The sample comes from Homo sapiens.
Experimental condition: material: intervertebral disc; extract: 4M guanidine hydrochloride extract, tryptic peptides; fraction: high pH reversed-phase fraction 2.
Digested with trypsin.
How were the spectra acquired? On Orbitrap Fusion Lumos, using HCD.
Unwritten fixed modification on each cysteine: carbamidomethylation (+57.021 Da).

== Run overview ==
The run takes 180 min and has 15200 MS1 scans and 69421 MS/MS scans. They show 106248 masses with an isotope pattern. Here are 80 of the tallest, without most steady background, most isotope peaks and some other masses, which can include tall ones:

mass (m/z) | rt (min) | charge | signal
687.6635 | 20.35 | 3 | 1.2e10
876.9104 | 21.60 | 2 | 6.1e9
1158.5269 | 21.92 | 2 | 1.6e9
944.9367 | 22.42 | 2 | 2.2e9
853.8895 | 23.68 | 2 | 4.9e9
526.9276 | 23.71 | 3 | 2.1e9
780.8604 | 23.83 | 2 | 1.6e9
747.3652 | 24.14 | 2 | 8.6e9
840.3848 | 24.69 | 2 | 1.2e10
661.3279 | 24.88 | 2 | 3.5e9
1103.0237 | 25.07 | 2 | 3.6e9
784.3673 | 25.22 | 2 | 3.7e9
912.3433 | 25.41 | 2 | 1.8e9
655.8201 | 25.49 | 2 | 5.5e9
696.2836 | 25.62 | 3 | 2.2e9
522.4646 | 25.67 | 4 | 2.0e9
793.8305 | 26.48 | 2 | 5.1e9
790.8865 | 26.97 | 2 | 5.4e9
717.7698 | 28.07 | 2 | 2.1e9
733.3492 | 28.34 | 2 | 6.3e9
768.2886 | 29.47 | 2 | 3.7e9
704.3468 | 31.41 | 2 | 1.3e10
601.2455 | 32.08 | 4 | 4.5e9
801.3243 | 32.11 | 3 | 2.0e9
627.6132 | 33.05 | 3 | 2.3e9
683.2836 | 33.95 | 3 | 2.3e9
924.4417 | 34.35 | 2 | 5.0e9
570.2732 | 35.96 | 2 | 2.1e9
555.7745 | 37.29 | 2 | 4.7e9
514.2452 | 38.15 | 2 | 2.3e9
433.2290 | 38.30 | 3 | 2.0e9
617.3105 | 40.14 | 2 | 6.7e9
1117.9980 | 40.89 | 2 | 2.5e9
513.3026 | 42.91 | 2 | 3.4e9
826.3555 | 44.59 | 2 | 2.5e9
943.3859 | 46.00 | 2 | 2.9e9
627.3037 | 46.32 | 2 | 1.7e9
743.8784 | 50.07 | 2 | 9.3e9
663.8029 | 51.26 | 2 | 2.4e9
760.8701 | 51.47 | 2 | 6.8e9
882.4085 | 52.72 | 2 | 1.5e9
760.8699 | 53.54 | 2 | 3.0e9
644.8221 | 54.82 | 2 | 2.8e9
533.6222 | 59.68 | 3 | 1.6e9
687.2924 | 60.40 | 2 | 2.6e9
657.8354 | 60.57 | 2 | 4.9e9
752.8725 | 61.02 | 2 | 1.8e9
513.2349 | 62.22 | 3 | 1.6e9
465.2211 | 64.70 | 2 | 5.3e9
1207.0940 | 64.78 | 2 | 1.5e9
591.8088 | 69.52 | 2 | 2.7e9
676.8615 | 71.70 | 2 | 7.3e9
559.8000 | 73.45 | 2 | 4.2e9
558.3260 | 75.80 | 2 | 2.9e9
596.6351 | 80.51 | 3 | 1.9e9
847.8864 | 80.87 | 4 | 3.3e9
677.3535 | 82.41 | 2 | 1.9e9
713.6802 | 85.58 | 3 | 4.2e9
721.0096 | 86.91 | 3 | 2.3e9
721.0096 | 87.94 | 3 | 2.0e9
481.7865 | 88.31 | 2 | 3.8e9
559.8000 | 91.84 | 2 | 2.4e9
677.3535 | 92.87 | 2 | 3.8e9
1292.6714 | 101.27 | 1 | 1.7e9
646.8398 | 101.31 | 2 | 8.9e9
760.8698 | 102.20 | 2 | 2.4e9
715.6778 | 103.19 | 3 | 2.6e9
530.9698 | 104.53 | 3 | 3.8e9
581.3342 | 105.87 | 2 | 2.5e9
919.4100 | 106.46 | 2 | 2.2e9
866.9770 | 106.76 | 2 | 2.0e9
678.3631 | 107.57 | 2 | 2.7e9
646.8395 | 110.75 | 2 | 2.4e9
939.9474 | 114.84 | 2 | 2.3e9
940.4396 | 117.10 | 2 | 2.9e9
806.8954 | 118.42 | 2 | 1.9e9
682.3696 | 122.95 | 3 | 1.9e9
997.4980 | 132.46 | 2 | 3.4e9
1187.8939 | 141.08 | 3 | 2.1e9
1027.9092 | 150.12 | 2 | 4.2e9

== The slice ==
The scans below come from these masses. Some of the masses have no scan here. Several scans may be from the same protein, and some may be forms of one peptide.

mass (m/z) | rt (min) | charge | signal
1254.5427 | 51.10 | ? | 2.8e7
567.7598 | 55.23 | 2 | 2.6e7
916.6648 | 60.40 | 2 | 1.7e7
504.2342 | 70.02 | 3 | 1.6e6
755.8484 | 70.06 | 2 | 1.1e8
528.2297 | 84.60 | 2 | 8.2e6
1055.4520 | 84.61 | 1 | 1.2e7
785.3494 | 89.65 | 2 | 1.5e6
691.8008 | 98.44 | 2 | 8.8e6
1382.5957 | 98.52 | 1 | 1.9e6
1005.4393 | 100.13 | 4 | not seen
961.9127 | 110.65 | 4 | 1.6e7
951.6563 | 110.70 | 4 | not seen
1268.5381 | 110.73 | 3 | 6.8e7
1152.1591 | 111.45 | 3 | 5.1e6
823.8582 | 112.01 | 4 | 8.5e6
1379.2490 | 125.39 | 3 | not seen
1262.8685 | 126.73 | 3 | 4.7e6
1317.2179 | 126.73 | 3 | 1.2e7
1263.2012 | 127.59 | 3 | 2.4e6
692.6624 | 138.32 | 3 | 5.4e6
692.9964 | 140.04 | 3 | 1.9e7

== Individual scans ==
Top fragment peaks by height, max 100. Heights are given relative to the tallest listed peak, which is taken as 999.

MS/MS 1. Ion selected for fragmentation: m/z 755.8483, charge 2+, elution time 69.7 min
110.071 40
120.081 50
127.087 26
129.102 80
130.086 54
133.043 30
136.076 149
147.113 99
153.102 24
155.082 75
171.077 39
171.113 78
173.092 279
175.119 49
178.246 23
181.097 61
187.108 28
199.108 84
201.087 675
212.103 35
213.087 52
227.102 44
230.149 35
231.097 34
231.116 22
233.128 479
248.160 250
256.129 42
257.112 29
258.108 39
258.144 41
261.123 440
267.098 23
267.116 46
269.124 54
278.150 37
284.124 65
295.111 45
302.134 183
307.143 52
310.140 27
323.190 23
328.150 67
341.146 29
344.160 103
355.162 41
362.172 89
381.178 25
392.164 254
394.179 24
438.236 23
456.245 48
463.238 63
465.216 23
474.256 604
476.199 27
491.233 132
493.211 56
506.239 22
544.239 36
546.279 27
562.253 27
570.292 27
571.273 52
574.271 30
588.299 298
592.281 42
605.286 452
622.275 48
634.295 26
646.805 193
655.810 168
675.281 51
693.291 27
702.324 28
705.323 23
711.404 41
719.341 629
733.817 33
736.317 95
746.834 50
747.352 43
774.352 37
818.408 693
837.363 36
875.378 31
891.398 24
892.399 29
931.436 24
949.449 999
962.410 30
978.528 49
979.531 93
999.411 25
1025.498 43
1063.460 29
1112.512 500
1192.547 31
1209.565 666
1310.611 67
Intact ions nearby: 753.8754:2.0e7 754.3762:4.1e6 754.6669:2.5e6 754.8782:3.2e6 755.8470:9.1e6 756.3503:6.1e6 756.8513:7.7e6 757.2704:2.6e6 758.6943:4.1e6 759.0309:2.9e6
Best hit: AETPYMVMNPETK - 99%
Assigned peaks:
mz,ion
147.113,y1
248.160,y2
474.256,y4
588.299,y5
719.341,y6
818.408,y7
949.449,y8
1112.512,y9
1209.565,y10
605.286,y10^2+
1310.611,y11
655.810,y11^2+
201.087,b2
302.134,b3
562.253,b5
693.291,b6
129.102,y1-H2O
130.086,y1-NH3
230.149,y2-H2O
456.245,y4-H2O
570.292,y5-H2O
571.273,y5-NH3
931.436,y8-H2O
1192.547,y10-NH3
646.805,y11-H2O^2+
284.124,b3-H2O
381.178,b4-H2O
544.239,b5-H2O
675.281,b6-H2O
774.352,b7-H2O
173.092,a2
171.113,internal-TP-CO
181.097,internal-TP-H2O
199.108,internal-TP
212.103,internal-NP
213.087,internal-ET-H2O
227.102,internal-PE
231.097,internal-ET
231.116,internal-MV
233.128,internal-PY-CO
261.123,internal-PY
267.116,internal-YM-CO
295.111,internal-YM
310.140,internal-ETP-H2O
328.150,internal-ETP
341.146,internal-NPE
344.160,internal-TPY-H2O
362.172,internal-TPY
392.164,internal-PYM
394.179,internal-YMV
476.199,internal-MVMN
491.233,internal-PYMV
493.211,internal-TPYM
622.275,internal-PYMVM
736.317,internal-PYMVMN
136.076,immonium Y

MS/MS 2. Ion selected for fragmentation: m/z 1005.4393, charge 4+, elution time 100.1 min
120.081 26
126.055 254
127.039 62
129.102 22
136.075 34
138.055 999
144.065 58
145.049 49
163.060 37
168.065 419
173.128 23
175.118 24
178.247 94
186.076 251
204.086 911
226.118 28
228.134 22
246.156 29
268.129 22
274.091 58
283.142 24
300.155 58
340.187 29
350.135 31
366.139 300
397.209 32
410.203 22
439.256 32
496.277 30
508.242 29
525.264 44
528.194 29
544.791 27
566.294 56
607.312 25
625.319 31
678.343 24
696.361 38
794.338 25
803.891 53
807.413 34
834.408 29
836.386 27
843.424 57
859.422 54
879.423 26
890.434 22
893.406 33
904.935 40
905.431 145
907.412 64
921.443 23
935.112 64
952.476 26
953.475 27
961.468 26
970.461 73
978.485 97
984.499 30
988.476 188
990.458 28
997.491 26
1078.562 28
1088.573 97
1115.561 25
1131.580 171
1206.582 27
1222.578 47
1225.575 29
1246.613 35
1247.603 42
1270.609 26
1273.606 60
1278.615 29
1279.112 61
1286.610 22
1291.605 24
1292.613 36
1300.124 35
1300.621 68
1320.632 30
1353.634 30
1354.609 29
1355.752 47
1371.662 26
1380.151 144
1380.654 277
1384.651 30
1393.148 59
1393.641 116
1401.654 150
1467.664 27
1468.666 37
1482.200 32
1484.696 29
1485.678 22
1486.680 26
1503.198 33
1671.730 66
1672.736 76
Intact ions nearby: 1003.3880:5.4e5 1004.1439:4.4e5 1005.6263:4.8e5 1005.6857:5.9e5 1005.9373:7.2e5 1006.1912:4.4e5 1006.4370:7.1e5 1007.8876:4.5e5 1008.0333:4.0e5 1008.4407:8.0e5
Best hit: unknown

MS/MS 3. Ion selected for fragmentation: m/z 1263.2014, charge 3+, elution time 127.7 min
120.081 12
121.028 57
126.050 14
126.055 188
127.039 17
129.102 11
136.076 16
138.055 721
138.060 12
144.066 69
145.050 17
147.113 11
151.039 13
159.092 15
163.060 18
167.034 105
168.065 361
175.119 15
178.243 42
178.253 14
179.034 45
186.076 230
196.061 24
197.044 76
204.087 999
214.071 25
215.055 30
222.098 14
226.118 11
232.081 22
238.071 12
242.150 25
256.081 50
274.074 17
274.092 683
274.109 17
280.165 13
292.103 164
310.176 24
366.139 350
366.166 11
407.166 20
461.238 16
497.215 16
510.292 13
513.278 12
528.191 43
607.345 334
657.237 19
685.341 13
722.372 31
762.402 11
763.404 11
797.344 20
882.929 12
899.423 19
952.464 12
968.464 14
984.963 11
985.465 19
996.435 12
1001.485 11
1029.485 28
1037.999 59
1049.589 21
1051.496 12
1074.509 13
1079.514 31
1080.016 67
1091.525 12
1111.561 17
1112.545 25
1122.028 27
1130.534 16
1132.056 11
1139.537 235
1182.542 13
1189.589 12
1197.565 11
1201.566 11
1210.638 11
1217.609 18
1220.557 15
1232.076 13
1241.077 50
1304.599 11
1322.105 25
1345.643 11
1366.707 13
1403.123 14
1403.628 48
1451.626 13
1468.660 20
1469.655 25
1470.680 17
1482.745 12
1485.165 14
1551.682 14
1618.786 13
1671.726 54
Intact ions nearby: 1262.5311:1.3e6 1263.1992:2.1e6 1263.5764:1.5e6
Best hit: YFWYHN(HexNAc3Hex5NeuAc1)DTLLDPSLYK as its M+2 isotope - 90%
Assigned peaks:
mz,ion
147.113,y1
310.176,y2
510.292,y4
607.345,y5
722.372,y6
1049.589,y9
882.929,y14^2+
497.215,b3
797.344,b5
1468.660,b11
129.102,y1-H2O
1451.626,b11-NH3
138.055,ox HexNAc fragment
144.066,ox HexNAc fragment
168.065,ox HexNAc-2H2O
186.076,ox HexNAc-H2O
204.087,ox HexNAc
274.092,ox NeuAc-H2O
292.103,ox NeuAc
366.139,ox HexHexNAc
528.191,ox Hex2HexNAc
657.237,ox HexHexNAcNeuAc
1037.999,Y0^2+
1139.537,Y1^2+
1241.077,Y2^2+
1322.105,Y3^2+
1403.123,Y4^2+
461.238,internal-PSLY
120.081,immonium F
136.076,immonium Y
159.092,immonium W
1403.628,Y4^2+ iso1
1469.655,b11 iso1

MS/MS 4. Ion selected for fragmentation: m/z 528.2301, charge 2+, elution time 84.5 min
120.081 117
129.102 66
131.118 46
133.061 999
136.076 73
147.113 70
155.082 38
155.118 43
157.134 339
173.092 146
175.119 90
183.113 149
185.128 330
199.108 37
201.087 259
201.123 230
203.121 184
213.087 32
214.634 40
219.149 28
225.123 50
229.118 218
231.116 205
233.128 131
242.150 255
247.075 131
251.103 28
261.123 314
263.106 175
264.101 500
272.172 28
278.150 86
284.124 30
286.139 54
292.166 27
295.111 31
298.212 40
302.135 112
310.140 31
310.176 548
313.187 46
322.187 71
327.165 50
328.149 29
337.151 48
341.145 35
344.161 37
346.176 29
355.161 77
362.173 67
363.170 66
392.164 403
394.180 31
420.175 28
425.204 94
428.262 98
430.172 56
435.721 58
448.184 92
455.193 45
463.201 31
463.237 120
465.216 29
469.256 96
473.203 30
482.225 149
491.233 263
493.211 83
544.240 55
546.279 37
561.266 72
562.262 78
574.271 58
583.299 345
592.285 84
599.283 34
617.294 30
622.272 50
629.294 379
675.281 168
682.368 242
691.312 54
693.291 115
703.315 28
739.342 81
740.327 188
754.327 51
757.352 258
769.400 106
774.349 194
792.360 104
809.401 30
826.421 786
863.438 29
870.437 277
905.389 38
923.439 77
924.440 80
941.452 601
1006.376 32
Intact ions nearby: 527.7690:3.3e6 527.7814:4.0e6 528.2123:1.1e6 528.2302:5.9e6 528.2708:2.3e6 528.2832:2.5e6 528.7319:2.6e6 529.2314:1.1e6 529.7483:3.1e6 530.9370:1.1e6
Against scan 1, the neutral mass is about 455.24 Da lighter. The peaks in common include scan 1's b2, b3 and b6. Moved by the same mass: that scan's y5 to 133.061 (y1 here), y6 to 264.101 (y2 here), y7 to 363.170 (y3 here), y10 to 754.327 (y6 here).
Best hit: AETPYMVMN - 99%
Assigned peaks:
mz,ion
133.061,y1
264.101,y2
363.170,y3
754.327,y6
201.087,b2
302.135,b3
693.291,b6
792.360,b7
247.075,y2-NH3
284.124,b3-H2O
544.240,b5-H2O
675.281,b6-H2O
774.349,b7-H2O
905.389,b8-H2O
173.092,a2
310.140,internal-ETP-H2O
328.149,internal-ETP
344.161,internal-TPY-H2O
362.173,internal-TPY
392.164,internal-PYM
394.180,internal-YMV
491.233,internal-PYMV
493.211,internal-TPYM
622.272,internal-PYMVM
136.076,immonium Y

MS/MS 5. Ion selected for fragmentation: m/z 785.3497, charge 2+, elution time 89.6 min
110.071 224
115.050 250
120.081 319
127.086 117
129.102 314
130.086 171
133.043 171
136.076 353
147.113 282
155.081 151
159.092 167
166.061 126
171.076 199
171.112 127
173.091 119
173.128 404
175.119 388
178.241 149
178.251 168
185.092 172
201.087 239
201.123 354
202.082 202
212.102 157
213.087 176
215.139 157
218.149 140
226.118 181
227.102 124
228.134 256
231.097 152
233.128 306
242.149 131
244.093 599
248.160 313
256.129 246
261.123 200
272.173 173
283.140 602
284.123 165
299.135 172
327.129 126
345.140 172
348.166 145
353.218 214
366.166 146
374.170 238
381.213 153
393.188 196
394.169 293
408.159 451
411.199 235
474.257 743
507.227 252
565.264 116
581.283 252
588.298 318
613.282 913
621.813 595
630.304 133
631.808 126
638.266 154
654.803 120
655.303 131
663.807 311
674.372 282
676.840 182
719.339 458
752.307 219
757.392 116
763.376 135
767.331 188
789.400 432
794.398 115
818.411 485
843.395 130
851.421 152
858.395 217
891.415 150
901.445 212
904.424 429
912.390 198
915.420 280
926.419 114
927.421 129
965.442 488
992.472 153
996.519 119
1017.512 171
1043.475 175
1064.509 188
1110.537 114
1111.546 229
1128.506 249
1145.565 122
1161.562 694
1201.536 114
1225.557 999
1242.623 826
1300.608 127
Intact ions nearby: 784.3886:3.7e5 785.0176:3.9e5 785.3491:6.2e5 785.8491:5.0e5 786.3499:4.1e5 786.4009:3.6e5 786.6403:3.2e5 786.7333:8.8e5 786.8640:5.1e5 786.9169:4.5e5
Against scan 1, this peptide measures about 59.00 Da heavier. The peaks in common include scan 1's y1, y2, y4, y5, y6 and y7.
Best hit: (carb)-AETPYM(ox)VMNPETK - 75% or anything else - 25%
Assigned peaks:
mz,ion
147.113,y1
248.160,y2
474.257,y4
588.298,y5
719.339,y6
818.411,y7
965.442,y8
1128.506,y9
1225.557,y10
613.282,y10^2+
663.807,y11^2+
115.050,b1
244.093,b2
345.140,b3
129.102,y1-H2O
130.086,y1-NH3
901.445,y8-CH4SO
1064.509,y9-CH4SO
1161.562,y10-CH4SO
581.283,y10-CH4SO^2+
631.808,y11-CH4SO^2+
654.803,y11-H2O^2+
327.129,b3-H2O
408.159,internal-PYM(ox)
507.227,internal-PYM(ox)V
638.266,internal-PYM(ox)VM
752.307,internal-PYM(ox)VMN
136.076,immonium Y
655.303,y11-H2O^2+ iso1

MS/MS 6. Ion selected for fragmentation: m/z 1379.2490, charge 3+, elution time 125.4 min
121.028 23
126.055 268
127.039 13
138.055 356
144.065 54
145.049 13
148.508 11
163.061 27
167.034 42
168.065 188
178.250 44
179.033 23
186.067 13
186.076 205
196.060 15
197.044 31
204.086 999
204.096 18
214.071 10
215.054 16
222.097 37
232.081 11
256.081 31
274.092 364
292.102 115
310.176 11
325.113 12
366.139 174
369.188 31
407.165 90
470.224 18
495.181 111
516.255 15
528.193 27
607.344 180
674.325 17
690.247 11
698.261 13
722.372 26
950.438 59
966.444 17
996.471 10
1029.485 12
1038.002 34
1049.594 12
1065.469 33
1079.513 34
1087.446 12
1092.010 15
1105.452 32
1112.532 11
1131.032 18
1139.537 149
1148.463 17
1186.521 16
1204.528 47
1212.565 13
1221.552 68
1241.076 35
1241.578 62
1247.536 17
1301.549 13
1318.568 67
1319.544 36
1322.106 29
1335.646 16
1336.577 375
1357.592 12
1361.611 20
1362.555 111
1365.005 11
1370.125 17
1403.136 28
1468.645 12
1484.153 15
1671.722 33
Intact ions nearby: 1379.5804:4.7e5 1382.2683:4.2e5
Best hit: YFWYHN(HexNAc4Hex5Fuc1NeuAc1)DTLLDPSLYK as its M+1 isotope - 90%
Assigned peaks:
mz,ion
310.176,y2
607.344,y5
722.372,y6
1049.594,y9
1468.645,b11
138.055,ox HexNAc fragment
144.065,ox HexNAc fragment
168.065,ox HexNAc-2H2O
186.076,ox HexNAc-H2O
204.086,ox HexNAc
274.092,ox NeuAc-H2O
292.102,ox NeuAc
366.139,ox HexHexNAc
528.193,ox Hex2HexNAc
1038.002,Y0^2+
1139.537,Y1^2+
1212.565,Y1+Fuc^2+
1241.076,Y2^2+
1322.106,Y3^2+
1403.136,Y4^2+
1484.153,Y5^2+
1241.578,Y2^2+ iso1

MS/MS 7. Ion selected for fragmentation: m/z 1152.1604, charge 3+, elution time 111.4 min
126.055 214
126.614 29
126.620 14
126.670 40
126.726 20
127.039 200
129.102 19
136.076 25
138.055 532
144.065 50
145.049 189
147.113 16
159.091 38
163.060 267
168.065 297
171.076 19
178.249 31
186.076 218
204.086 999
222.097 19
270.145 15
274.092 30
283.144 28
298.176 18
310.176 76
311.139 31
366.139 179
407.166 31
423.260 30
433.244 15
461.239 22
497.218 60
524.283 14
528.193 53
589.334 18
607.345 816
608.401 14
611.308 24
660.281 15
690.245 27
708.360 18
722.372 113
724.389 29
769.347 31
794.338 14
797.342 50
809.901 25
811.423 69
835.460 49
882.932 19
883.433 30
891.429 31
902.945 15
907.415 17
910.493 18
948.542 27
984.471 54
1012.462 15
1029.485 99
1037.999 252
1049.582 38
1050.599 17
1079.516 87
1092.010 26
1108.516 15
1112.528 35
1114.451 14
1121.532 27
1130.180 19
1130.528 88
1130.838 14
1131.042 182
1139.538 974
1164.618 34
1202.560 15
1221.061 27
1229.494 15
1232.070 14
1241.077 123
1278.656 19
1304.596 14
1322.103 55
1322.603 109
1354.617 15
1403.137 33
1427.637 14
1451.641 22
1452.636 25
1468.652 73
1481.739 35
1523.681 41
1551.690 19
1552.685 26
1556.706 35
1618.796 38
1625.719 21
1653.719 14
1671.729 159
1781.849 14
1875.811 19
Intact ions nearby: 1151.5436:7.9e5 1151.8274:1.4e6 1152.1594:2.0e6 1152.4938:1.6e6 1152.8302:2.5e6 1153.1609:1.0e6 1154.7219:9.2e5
Best hit: YFWYHN(HexNAc2Hex6)DTLLDPSLYK as its M+1 isotope - 90%
Assigned peaks:
mz,ion
147.113,y1
310.176,y2
423.260,y3
607.345,y5
722.372,y6
835.460,y7
948.542,y8
1049.582,y9
1164.618,y10
1278.656,y11
708.360,y12^2+
882.932,y14^2+
311.139,b2
497.218,b3
660.281,b4
797.342,b5
1468.652,b11
129.102,y1-H2O
589.334,y5-H2O
283.144,a2
769.347,a5
138.055,ox HexNAc fragment
144.065,ox HexNAc fragment
168.065,ox HexNAc-2H2O
186.076,ox HexNAc-H2O
204.086,ox HexNAc
366.139,ox HexHexNAc
528.193,ox Hex2HexNAc
1037.999,Y0^2+
1139.538,Y1^2+
1241.077,Y2^2+
1322.103,Y3^2+
1403.137,Y4^2+
298.176,internal-PSL
461.239,internal-PSLY
136.076,immonium Y
159.091,immonium W
883.433,y14^2+ iso1
1322.603,Y3^2+ iso1

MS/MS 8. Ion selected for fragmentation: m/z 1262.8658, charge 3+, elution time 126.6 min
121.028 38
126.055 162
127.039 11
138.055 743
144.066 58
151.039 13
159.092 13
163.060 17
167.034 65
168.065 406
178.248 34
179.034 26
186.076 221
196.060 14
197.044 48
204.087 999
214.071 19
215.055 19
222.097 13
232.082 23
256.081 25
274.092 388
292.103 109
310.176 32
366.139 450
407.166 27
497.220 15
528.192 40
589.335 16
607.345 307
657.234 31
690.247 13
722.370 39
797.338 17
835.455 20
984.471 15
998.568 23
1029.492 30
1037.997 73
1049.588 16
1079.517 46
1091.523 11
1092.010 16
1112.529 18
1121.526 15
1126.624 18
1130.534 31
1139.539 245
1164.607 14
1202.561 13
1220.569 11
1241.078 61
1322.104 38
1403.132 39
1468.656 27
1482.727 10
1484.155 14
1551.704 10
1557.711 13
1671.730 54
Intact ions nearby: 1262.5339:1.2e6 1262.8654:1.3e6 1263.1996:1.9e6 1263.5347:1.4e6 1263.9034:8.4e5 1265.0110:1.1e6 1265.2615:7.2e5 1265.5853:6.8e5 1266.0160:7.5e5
Best hit: YFWYHN(HexNAc3Hex5NeuAc1)DTLLDPSLYK as its M+1 isotope - 90%
Assigned peaks:
mz,ion
310.176,y2
607.345,y5
722.370,y6
835.455,y7
1049.588,y9
1164.607,y10
497.220,b3
797.338,b5
1468.656,b11
589.335,y5-H2O
138.055,ox HexNAc fragment
144.066,ox HexNAc fragment
168.065,ox HexNAc-2H2O
186.076,ox HexNAc-H2O
204.087,ox HexNAc
274.092,ox NeuAc-H2O
292.103,ox NeuAc
366.139,ox HexHexNAc
528.192,ox Hex2HexNAc
657.234,ox HexHexNAcNeuAc
1037.997,Y0^2+
1139.539,Y1^2+
1241.078,Y2^2+
1322.104,Y3^2+
1403.132,Y4^2+
1484.155,Y5^2+
159.092,immonium W

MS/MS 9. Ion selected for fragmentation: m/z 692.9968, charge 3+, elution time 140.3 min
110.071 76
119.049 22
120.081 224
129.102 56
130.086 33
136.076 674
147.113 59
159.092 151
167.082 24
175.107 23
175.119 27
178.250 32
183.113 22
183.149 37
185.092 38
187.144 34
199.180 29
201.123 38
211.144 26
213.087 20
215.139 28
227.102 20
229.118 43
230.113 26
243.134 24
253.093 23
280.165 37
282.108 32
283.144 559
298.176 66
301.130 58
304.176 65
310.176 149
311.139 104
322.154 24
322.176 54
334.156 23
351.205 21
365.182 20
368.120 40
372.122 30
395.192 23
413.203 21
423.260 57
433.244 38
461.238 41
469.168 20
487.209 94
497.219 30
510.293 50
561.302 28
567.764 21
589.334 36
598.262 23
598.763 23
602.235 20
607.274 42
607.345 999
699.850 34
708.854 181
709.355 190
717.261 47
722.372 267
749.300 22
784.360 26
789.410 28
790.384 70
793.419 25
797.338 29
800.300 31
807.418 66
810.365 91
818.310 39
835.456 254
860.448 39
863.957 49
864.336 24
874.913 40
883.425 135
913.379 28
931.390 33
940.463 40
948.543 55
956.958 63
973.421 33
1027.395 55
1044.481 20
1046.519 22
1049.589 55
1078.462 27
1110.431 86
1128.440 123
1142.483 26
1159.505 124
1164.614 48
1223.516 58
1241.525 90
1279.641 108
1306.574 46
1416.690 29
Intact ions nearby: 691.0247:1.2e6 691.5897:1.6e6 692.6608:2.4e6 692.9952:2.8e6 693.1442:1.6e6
Best hit: YFWYHN(deam)DTLLDPSLYK as its M+1 isotope - 90%
Assigned peaks:
mz,ion
147.113,y1
310.176,y2
423.260,y3
510.293,y4
607.345,y5
304.176,y5^2+
722.372,y6
835.456,y7
948.543,y8
1049.589,y9
1164.614,y10
1279.641,y11
1416.690,y12
708.854,y12^2+
790.384,y13^2+
883.425,y14^2+
956.958,y15^2+
311.139,b2
497.219,b3
797.338,b5
1027.395,b7
1128.440,b8
1241.525,b9
129.102,y1-H2O
130.086,y1-NH3
589.334,y5-H2O
699.850,y12-H2O^2+
1110.431,b8-H2O
1223.516,b9-H2O
283.144,a2
167.082,internal-PS-H2O
183.113,internal-SL-H2O
185.092,internal-PS
187.144,internal-TL-CO
201.123,internal-SL
213.087,internal-DP
215.139,internal-TL
229.118,internal-LD
253.093,internal-HN(deam)
280.165,internal-PSL-H2O
298.176,internal-PSL
301.130,internal-YH
334.156,internal-FW
368.120,internal-HN(deam)D
413.203,internal-LDPS
461.238,internal-PSLY
469.168,internal-HN(deam)DT
487.209,internal-WYH
602.235,internal-WYHN(deam)
110.071,immonium H
120.081,immonium F
136.076,immonium Y
159.092,immonium W
709.355,y12^2+ iso1

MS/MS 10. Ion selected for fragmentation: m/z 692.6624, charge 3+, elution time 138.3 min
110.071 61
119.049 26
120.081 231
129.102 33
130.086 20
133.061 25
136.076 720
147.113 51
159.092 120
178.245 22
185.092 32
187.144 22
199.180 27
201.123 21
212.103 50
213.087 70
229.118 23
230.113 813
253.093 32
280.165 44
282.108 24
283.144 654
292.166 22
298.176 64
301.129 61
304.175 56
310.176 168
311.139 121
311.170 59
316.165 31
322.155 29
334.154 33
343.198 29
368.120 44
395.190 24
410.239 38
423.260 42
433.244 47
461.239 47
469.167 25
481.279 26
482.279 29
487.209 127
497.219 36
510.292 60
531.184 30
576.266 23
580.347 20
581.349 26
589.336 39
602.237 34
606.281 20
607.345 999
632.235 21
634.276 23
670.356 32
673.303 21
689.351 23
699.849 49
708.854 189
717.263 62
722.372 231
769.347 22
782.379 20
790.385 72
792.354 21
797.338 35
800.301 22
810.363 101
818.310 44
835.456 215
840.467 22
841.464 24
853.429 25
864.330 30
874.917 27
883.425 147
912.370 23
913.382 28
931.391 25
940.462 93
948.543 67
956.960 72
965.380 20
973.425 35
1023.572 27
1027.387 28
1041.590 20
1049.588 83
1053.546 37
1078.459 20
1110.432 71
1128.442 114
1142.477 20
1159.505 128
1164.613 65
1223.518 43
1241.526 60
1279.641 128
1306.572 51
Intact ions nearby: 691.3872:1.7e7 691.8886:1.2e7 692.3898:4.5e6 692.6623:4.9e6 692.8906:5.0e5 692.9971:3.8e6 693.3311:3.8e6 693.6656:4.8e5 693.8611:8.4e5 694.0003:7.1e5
Best hit: YFWYHN(deam)DTLLDPSLYK - 99%
Assigned peaks:
mz,ion
147.113,y1
310.176,y2
423.260,y3
510.292,y4
607.345,y5
304.175,y5^2+
722.372,y6
835.456,y7
948.543,y8
1049.588,y9
1164.613,y10
1279.641,y11
708.854,y12^2+
790.385,y13^2+
883.425,y14^2+
956.960,y15^2+
311.139,b2
497.219,b3
797.338,b5
912.370,b6
1027.387,b7
1128.442,b8
1241.526,b9
129.102,y1-H2O
130.086,y1-NH3
292.166,y2-H2O
589.336,y5-H2O
699.849,y12-H2O^2+
1110.432,b8-H2O
1223.518,b9-H2O
283.144,a2
769.347,a5
185.092,internal-PS
201.123,internal-SL
213.087,internal-DP
229.118,internal-LD
253.093,internal-HN(deam)
280.165,internal-PSL-H2O
298.176,internal-PSL
301.129,internal-YH
334.154,internal-FW
368.120,internal-HN(deam)D
461.239,internal-PSLY
469.167,internal-HN(deam)DT
487.209,internal-WYH
531.184,internal-YHN(deam)D
602.237,internal-WYHN(deam)
634.276,internal-FWYH
110.071,immonium H
120.081,immonium F
136.076,immonium Y
159.092,immonium W

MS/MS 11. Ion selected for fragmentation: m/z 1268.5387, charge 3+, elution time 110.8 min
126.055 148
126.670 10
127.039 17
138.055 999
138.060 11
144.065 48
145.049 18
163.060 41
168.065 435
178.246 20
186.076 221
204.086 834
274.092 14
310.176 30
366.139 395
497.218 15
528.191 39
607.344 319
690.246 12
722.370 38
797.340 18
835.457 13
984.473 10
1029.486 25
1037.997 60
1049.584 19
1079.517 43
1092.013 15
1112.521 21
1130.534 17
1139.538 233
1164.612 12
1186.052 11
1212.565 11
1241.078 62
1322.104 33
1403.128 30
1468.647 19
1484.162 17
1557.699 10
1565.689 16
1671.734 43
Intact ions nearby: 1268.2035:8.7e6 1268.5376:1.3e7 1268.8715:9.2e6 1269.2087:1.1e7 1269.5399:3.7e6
Best hit: YFWYHN(HexNAc3Hex6Fuc1)DTLLDPSLYK as its M+1 isotope - 90%
Assigned peaks:
mz,ion
310.176,y2
607.344,y5
722.370,y6
835.457,y7
1049.584,y9
1164.612,y10
497.218,b3
797.340,b5
1468.647,b11
1565.689,b12
138.055,ox HexNAc fragment
144.065,ox HexNAc fragment
168.065,ox HexNAc-2H2O
186.076,ox HexNAc-H2O
204.086,ox HexNAc
366.139,ox HexHexNAc
528.191,ox Hex2HexNAc
1037.997,Y0^2+
1139.538,Y1^2+
1212.565,Y1+Fuc^2+
1241.078,Y2^2+
1322.104,Y3^2+
1403.128,Y4^2+
1484.162,Y5^2+

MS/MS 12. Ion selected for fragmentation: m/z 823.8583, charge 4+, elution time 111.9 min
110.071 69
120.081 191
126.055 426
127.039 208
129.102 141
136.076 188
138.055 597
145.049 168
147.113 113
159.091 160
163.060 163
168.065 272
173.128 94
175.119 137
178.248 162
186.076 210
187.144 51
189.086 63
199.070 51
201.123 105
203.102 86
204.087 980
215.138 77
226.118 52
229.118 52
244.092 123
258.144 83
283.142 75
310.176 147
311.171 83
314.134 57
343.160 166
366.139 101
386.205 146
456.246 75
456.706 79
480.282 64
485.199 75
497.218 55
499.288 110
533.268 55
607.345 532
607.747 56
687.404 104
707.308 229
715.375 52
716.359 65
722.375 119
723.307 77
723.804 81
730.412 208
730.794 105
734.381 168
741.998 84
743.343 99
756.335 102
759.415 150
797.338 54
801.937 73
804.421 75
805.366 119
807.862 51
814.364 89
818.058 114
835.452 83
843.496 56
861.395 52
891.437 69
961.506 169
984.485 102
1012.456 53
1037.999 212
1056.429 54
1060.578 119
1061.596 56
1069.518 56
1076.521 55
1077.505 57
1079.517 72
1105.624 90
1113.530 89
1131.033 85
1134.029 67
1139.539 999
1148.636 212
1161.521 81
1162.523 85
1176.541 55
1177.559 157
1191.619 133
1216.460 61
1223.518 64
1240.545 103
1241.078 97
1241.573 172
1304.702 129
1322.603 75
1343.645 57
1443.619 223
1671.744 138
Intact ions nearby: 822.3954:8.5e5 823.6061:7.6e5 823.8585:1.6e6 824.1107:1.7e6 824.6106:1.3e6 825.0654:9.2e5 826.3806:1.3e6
Best hit: YFWYHN(HexNAc2Hex5)DTLLDPSLYK as its M+1 isotope - 90%
Assigned peaks:
mz,ion
147.113,y1
310.176,y2
607.345,y5
722.375,y6
835.452,y7
497.218,b3
797.338,b5
1240.545,b9
129.102,y1-H2O
1223.518,b9-NH3
283.142,a2
138.055,ox HexNAc fragment
168.065,ox HexNAc-2H2O
186.076,ox HexNAc-H2O
204.087,ox HexNAc
366.139,ox HexHexNAc
1037.999,Y0^2+
1139.539,Y1^2+
1241.078,Y2^2+
110.071,immonium H
120.081,immonium F
136.076,immonium Y
159.091,immonium W
1241.573,Y2^2+ iso1

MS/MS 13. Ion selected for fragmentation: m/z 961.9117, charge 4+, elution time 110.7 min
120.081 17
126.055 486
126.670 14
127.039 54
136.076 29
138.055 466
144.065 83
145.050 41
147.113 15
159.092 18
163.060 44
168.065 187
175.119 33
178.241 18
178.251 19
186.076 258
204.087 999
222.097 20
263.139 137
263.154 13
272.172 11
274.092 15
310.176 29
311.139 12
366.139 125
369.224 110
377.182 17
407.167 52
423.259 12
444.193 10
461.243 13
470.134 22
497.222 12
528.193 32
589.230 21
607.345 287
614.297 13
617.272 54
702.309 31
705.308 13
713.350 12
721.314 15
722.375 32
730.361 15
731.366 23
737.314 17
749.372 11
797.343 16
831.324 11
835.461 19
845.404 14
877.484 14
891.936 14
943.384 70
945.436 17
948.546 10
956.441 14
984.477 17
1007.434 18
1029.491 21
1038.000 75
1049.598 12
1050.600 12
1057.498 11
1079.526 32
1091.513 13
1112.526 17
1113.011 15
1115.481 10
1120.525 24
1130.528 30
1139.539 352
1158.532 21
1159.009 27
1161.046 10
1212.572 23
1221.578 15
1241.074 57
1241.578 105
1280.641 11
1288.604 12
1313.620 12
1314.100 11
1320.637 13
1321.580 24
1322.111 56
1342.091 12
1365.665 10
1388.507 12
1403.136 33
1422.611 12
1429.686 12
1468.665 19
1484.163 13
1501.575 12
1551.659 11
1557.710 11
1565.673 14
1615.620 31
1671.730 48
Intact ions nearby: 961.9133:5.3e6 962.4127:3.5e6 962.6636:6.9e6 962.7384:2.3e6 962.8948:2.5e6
Best hit: YFWYHN(HexNAc4Hex5Fuc1)DTLLDPSLYK as its M+1 isotope - 90%
Assigned peaks:
mz,ion
147.113,y1
310.176,y2
423.259,y3
607.345,y5
722.375,y6
835.461,y7
948.546,y8
1049.598,y9
311.139,b2
497.222,b3
797.343,b5
1468.665,b11
956.441,b15-NH3^2+
138.055,ox HexNAc fragment
144.065,ox HexNAc fragment
168.065,ox HexNAc-2H2O
186.076,ox HexNAc-H2O
204.087,ox HexNAc
366.139,ox HexHexNAc
528.193,ox Hex2HexNAc
1038.000,Y0^2+
1139.539,Y1^2+
1212.572,Y1+Fuc^2+
1241.074,Y2^2+
1314.100,Y2+Fuc^2+
1322.111,Y3^2+
1403.136,Y4^2+
1484.163,Y5^2+
461.243,internal-PSLY
120.081,immonium F
136.076,immonium Y
159.092,immonium W
1050.600,y9 iso1
1241.578,Y2^2+ iso1

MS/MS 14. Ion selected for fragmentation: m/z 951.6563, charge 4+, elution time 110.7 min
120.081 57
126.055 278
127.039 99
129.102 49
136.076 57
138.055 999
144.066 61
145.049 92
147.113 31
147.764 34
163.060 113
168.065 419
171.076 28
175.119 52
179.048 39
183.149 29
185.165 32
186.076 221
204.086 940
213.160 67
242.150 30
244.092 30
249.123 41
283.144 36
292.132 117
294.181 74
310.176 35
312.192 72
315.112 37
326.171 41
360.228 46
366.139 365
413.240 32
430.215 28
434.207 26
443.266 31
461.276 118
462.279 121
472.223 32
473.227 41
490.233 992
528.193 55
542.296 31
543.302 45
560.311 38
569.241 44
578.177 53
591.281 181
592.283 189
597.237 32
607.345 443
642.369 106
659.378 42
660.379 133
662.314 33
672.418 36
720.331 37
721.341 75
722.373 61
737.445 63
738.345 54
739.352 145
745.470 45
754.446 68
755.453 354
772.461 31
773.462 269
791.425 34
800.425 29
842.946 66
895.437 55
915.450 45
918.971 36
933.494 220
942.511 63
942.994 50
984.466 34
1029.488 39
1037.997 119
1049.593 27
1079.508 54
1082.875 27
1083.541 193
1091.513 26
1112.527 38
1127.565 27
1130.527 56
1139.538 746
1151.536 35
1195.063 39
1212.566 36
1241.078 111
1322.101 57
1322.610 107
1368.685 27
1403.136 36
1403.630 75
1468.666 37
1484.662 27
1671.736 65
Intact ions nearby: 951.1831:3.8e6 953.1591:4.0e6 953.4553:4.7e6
Best hit: YFWYHN(HexNAc3Hex6Fuc1)DTLLDPSLYK as its M+1 isotope - 90%
Assigned peaks:
mz,ion
147.113,y1
310.176,y2
607.345,y5
722.373,y6
1049.593,y9
1468.666,b11
129.102,y1-H2O
283.144,a2
138.055,ox HexNAc fragment
144.066,ox HexNAc fragment
168.065,ox HexNAc-2H2O
186.076,ox HexNAc-H2O
204.086,ox HexNAc
366.139,ox HexHexNAc
528.193,ox Hex2HexNAc
1037.997,Y0^2+
1139.538,Y1^2+
1212.566,Y1+Fuc^2+
1241.078,Y2^2+
1322.101,Y3^2+
1403.136,Y4^2+
326.171,internal-LDP
120.081,immonium F
136.076,immonium Y
1322.610,Y3^2+ iso1
1403.630,Y4^2+ iso1

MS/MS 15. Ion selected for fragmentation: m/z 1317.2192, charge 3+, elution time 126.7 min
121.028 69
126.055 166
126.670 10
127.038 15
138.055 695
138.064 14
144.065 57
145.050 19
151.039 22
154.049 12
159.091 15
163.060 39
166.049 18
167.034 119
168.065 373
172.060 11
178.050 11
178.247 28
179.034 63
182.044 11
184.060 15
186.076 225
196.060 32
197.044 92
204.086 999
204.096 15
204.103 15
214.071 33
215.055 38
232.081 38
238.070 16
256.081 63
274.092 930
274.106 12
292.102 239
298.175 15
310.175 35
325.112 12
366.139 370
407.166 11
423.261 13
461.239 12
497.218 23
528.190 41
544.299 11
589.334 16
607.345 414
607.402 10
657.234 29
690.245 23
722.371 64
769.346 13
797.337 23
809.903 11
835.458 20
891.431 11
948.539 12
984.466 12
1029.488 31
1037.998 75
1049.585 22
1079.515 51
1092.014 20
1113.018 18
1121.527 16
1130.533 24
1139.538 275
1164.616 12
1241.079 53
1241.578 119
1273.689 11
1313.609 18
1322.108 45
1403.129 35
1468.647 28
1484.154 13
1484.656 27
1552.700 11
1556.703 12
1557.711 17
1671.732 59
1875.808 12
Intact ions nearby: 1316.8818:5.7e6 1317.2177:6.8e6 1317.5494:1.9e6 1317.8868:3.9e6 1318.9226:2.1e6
Best hit: YFWYHN(HexNAc3Hex6NeuAc1)DTLLDPSLYK as its M+2 isotope - 90%
Assigned peaks:
mz,ion
310.175,y2
423.261,y3
607.345,y5
722.371,y6
835.458,y7
948.539,y8
1049.585,y9
1164.616,y10
497.218,b3
797.337,b5
1468.647,b11
589.334,y5-H2O
769.346,a5
138.055,ox HexNAc fragment
144.065,ox HexNAc fragment
168.065,ox HexNAc-2H2O
186.076,ox HexNAc-H2O
204.086,ox HexNAc
274.092,ox NeuAc-H2O
292.102,ox NeuAc
366.139,ox HexHexNAc
528.190,ox Hex2HexNAc
657.234,ox HexHexNAcNeuAc
1037.998,Y0^2+
1139.538,Y1^2+
1241.079,Y2^2+
1322.108,Y3^2+
1403.129,Y4^2+
1484.154,Y5^2+
298.175,internal-PSL
461.239,internal-PSLY
159.091,immonium W
1241.578,Y2^2+ iso1
1484.656,Y5^2+ iso1

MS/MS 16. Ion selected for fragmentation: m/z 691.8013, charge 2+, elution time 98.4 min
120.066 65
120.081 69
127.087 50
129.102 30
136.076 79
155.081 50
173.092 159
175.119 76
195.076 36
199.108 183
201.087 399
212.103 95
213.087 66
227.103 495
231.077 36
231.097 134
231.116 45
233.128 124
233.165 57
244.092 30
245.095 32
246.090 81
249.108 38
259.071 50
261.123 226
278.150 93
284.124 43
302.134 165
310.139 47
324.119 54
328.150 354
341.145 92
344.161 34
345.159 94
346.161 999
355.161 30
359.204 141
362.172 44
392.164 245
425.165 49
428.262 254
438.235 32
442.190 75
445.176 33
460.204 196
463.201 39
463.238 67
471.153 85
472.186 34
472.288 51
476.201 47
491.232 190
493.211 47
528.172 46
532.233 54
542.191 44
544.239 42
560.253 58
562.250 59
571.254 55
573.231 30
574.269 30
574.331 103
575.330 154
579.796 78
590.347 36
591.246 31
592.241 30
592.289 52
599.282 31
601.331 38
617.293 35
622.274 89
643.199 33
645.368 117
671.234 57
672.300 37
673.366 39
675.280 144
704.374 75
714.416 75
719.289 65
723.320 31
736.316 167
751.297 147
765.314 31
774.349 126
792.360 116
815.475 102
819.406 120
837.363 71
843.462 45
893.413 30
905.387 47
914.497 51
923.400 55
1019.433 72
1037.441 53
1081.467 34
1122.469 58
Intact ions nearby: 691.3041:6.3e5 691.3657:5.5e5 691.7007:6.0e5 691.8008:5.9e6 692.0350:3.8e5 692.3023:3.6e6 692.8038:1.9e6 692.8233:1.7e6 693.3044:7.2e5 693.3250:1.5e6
Against scan 1, this peptide measures about 128.09 Da lighter. Recurring here: scan 1's b2, b3 and b5. Shifted by that mass: scan 1's y2 to 120.066 (y1 here), y4 to 346.161 (y3 here), y5 to 460.204 (y4 here), y6 to 591.246 (y5 here), y10 to 1081.467 (y9 here).
Best hit: AETPYMVMNPET - 98%
Assigned peaks:
mz,ion
120.066,y1
249.108,y2
346.161,y3
460.204,y4
591.246,y5
1081.467,y9
201.087,b2
302.134,b3
562.250,b5
792.360,b7
923.400,b8
1037.441,b9
231.097,y2-H2O
328.150,y3-H2O
442.190,y4-H2O
573.231,y5-H2O
672.300,y6-H2O
284.124,b3-H2O
544.239,b5-H2O
675.280,b6-H2O
774.349,b7-H2O
905.387,b8-H2O
1019.433,b9-H2O
173.092,a2
341.145,internal-NPE
344.161,internal-TPY-H2O
345.159,internal-VMN
362.172,internal-TPY
392.164,internal-PYM
472.186,internal-MNPE
476.201,internal-MVMN
491.232,internal-PYMV
493.211,internal-TPYM
622.274,internal-PYMVM
736.316,internal-PYMVMN
136.076,immonium Y

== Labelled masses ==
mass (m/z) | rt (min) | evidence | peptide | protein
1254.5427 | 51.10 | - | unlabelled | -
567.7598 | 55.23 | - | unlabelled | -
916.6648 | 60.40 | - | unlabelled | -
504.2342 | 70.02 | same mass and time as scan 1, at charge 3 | AETPYMVMNPETK | CILP
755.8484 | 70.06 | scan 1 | AETPYMVMNPETK | CILP
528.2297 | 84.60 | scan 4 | AETPYMVMN | CILP
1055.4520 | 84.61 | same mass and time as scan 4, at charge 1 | AETPYMVMN | CILP
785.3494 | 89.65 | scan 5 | (carb)-AETPYM(ox)VMNPETK (uncertain) | CILP, if the peptide is right
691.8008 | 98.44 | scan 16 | AETPYMVMNPET | CILP
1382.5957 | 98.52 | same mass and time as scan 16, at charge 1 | AETPYMVMNPET | CILP
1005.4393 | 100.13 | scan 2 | unlabelled | -
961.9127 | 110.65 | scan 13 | YFWYHN(HexNAc4Hex5Fuc1)DTLLDPSLYK as its M+1 isotope | CILP
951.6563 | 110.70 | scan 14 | YFWYHN(HexNAc3Hex6Fuc1)DTLLDPSLYK as its M+1 isotope | CILP
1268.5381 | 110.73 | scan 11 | YFWYHN(HexNAc3Hex6Fuc1)DTLLDPSLYK as its M+1 isotope | CILP
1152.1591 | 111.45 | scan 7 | YFWYHN(HexNAc2Hex6)DTLLDPSLYK as its M+1 isotope | CILP
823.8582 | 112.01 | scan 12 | YFWYHN(HexNAc2Hex5)DTLLDPSLYK as its M+1 isotope | CILP
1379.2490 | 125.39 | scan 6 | YFWYHN(HexNAc4Hex5Fuc1NeuAc1)DTLLDPSLYK as its M+1 isotope | CILP
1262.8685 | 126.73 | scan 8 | YFWYHN(HexNAc3Hex5NeuAc1)DTLLDPSLYK as its M+1 isotope | CILP
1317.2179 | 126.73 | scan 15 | YFWYHN(HexNAc3Hex6NeuAc1)DTLLDPSLYK as its M+2 isotope | CILP
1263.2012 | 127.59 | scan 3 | YFWYHN(HexNAc3Hex5NeuAc1)DTLLDPSLYK as its M+2 isotope | CILP
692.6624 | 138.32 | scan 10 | YFWYHN(deam)DTLLDPSLYK | CILP
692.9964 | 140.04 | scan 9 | YFWYHN(deam)DTLLDPSLYK as its M+1 isotope | CILP

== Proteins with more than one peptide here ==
- Scans 1, 3, 4, 6, 7, 8, 9, 10, 11, 12, 13, 14, 15 and 16: 4 peptides of Cartilage intermediate layer protein 1 (CILP, O75339). These scans cover residues 306-318 and 341-356 of its 1184 residues. Scan 5 may belong here too.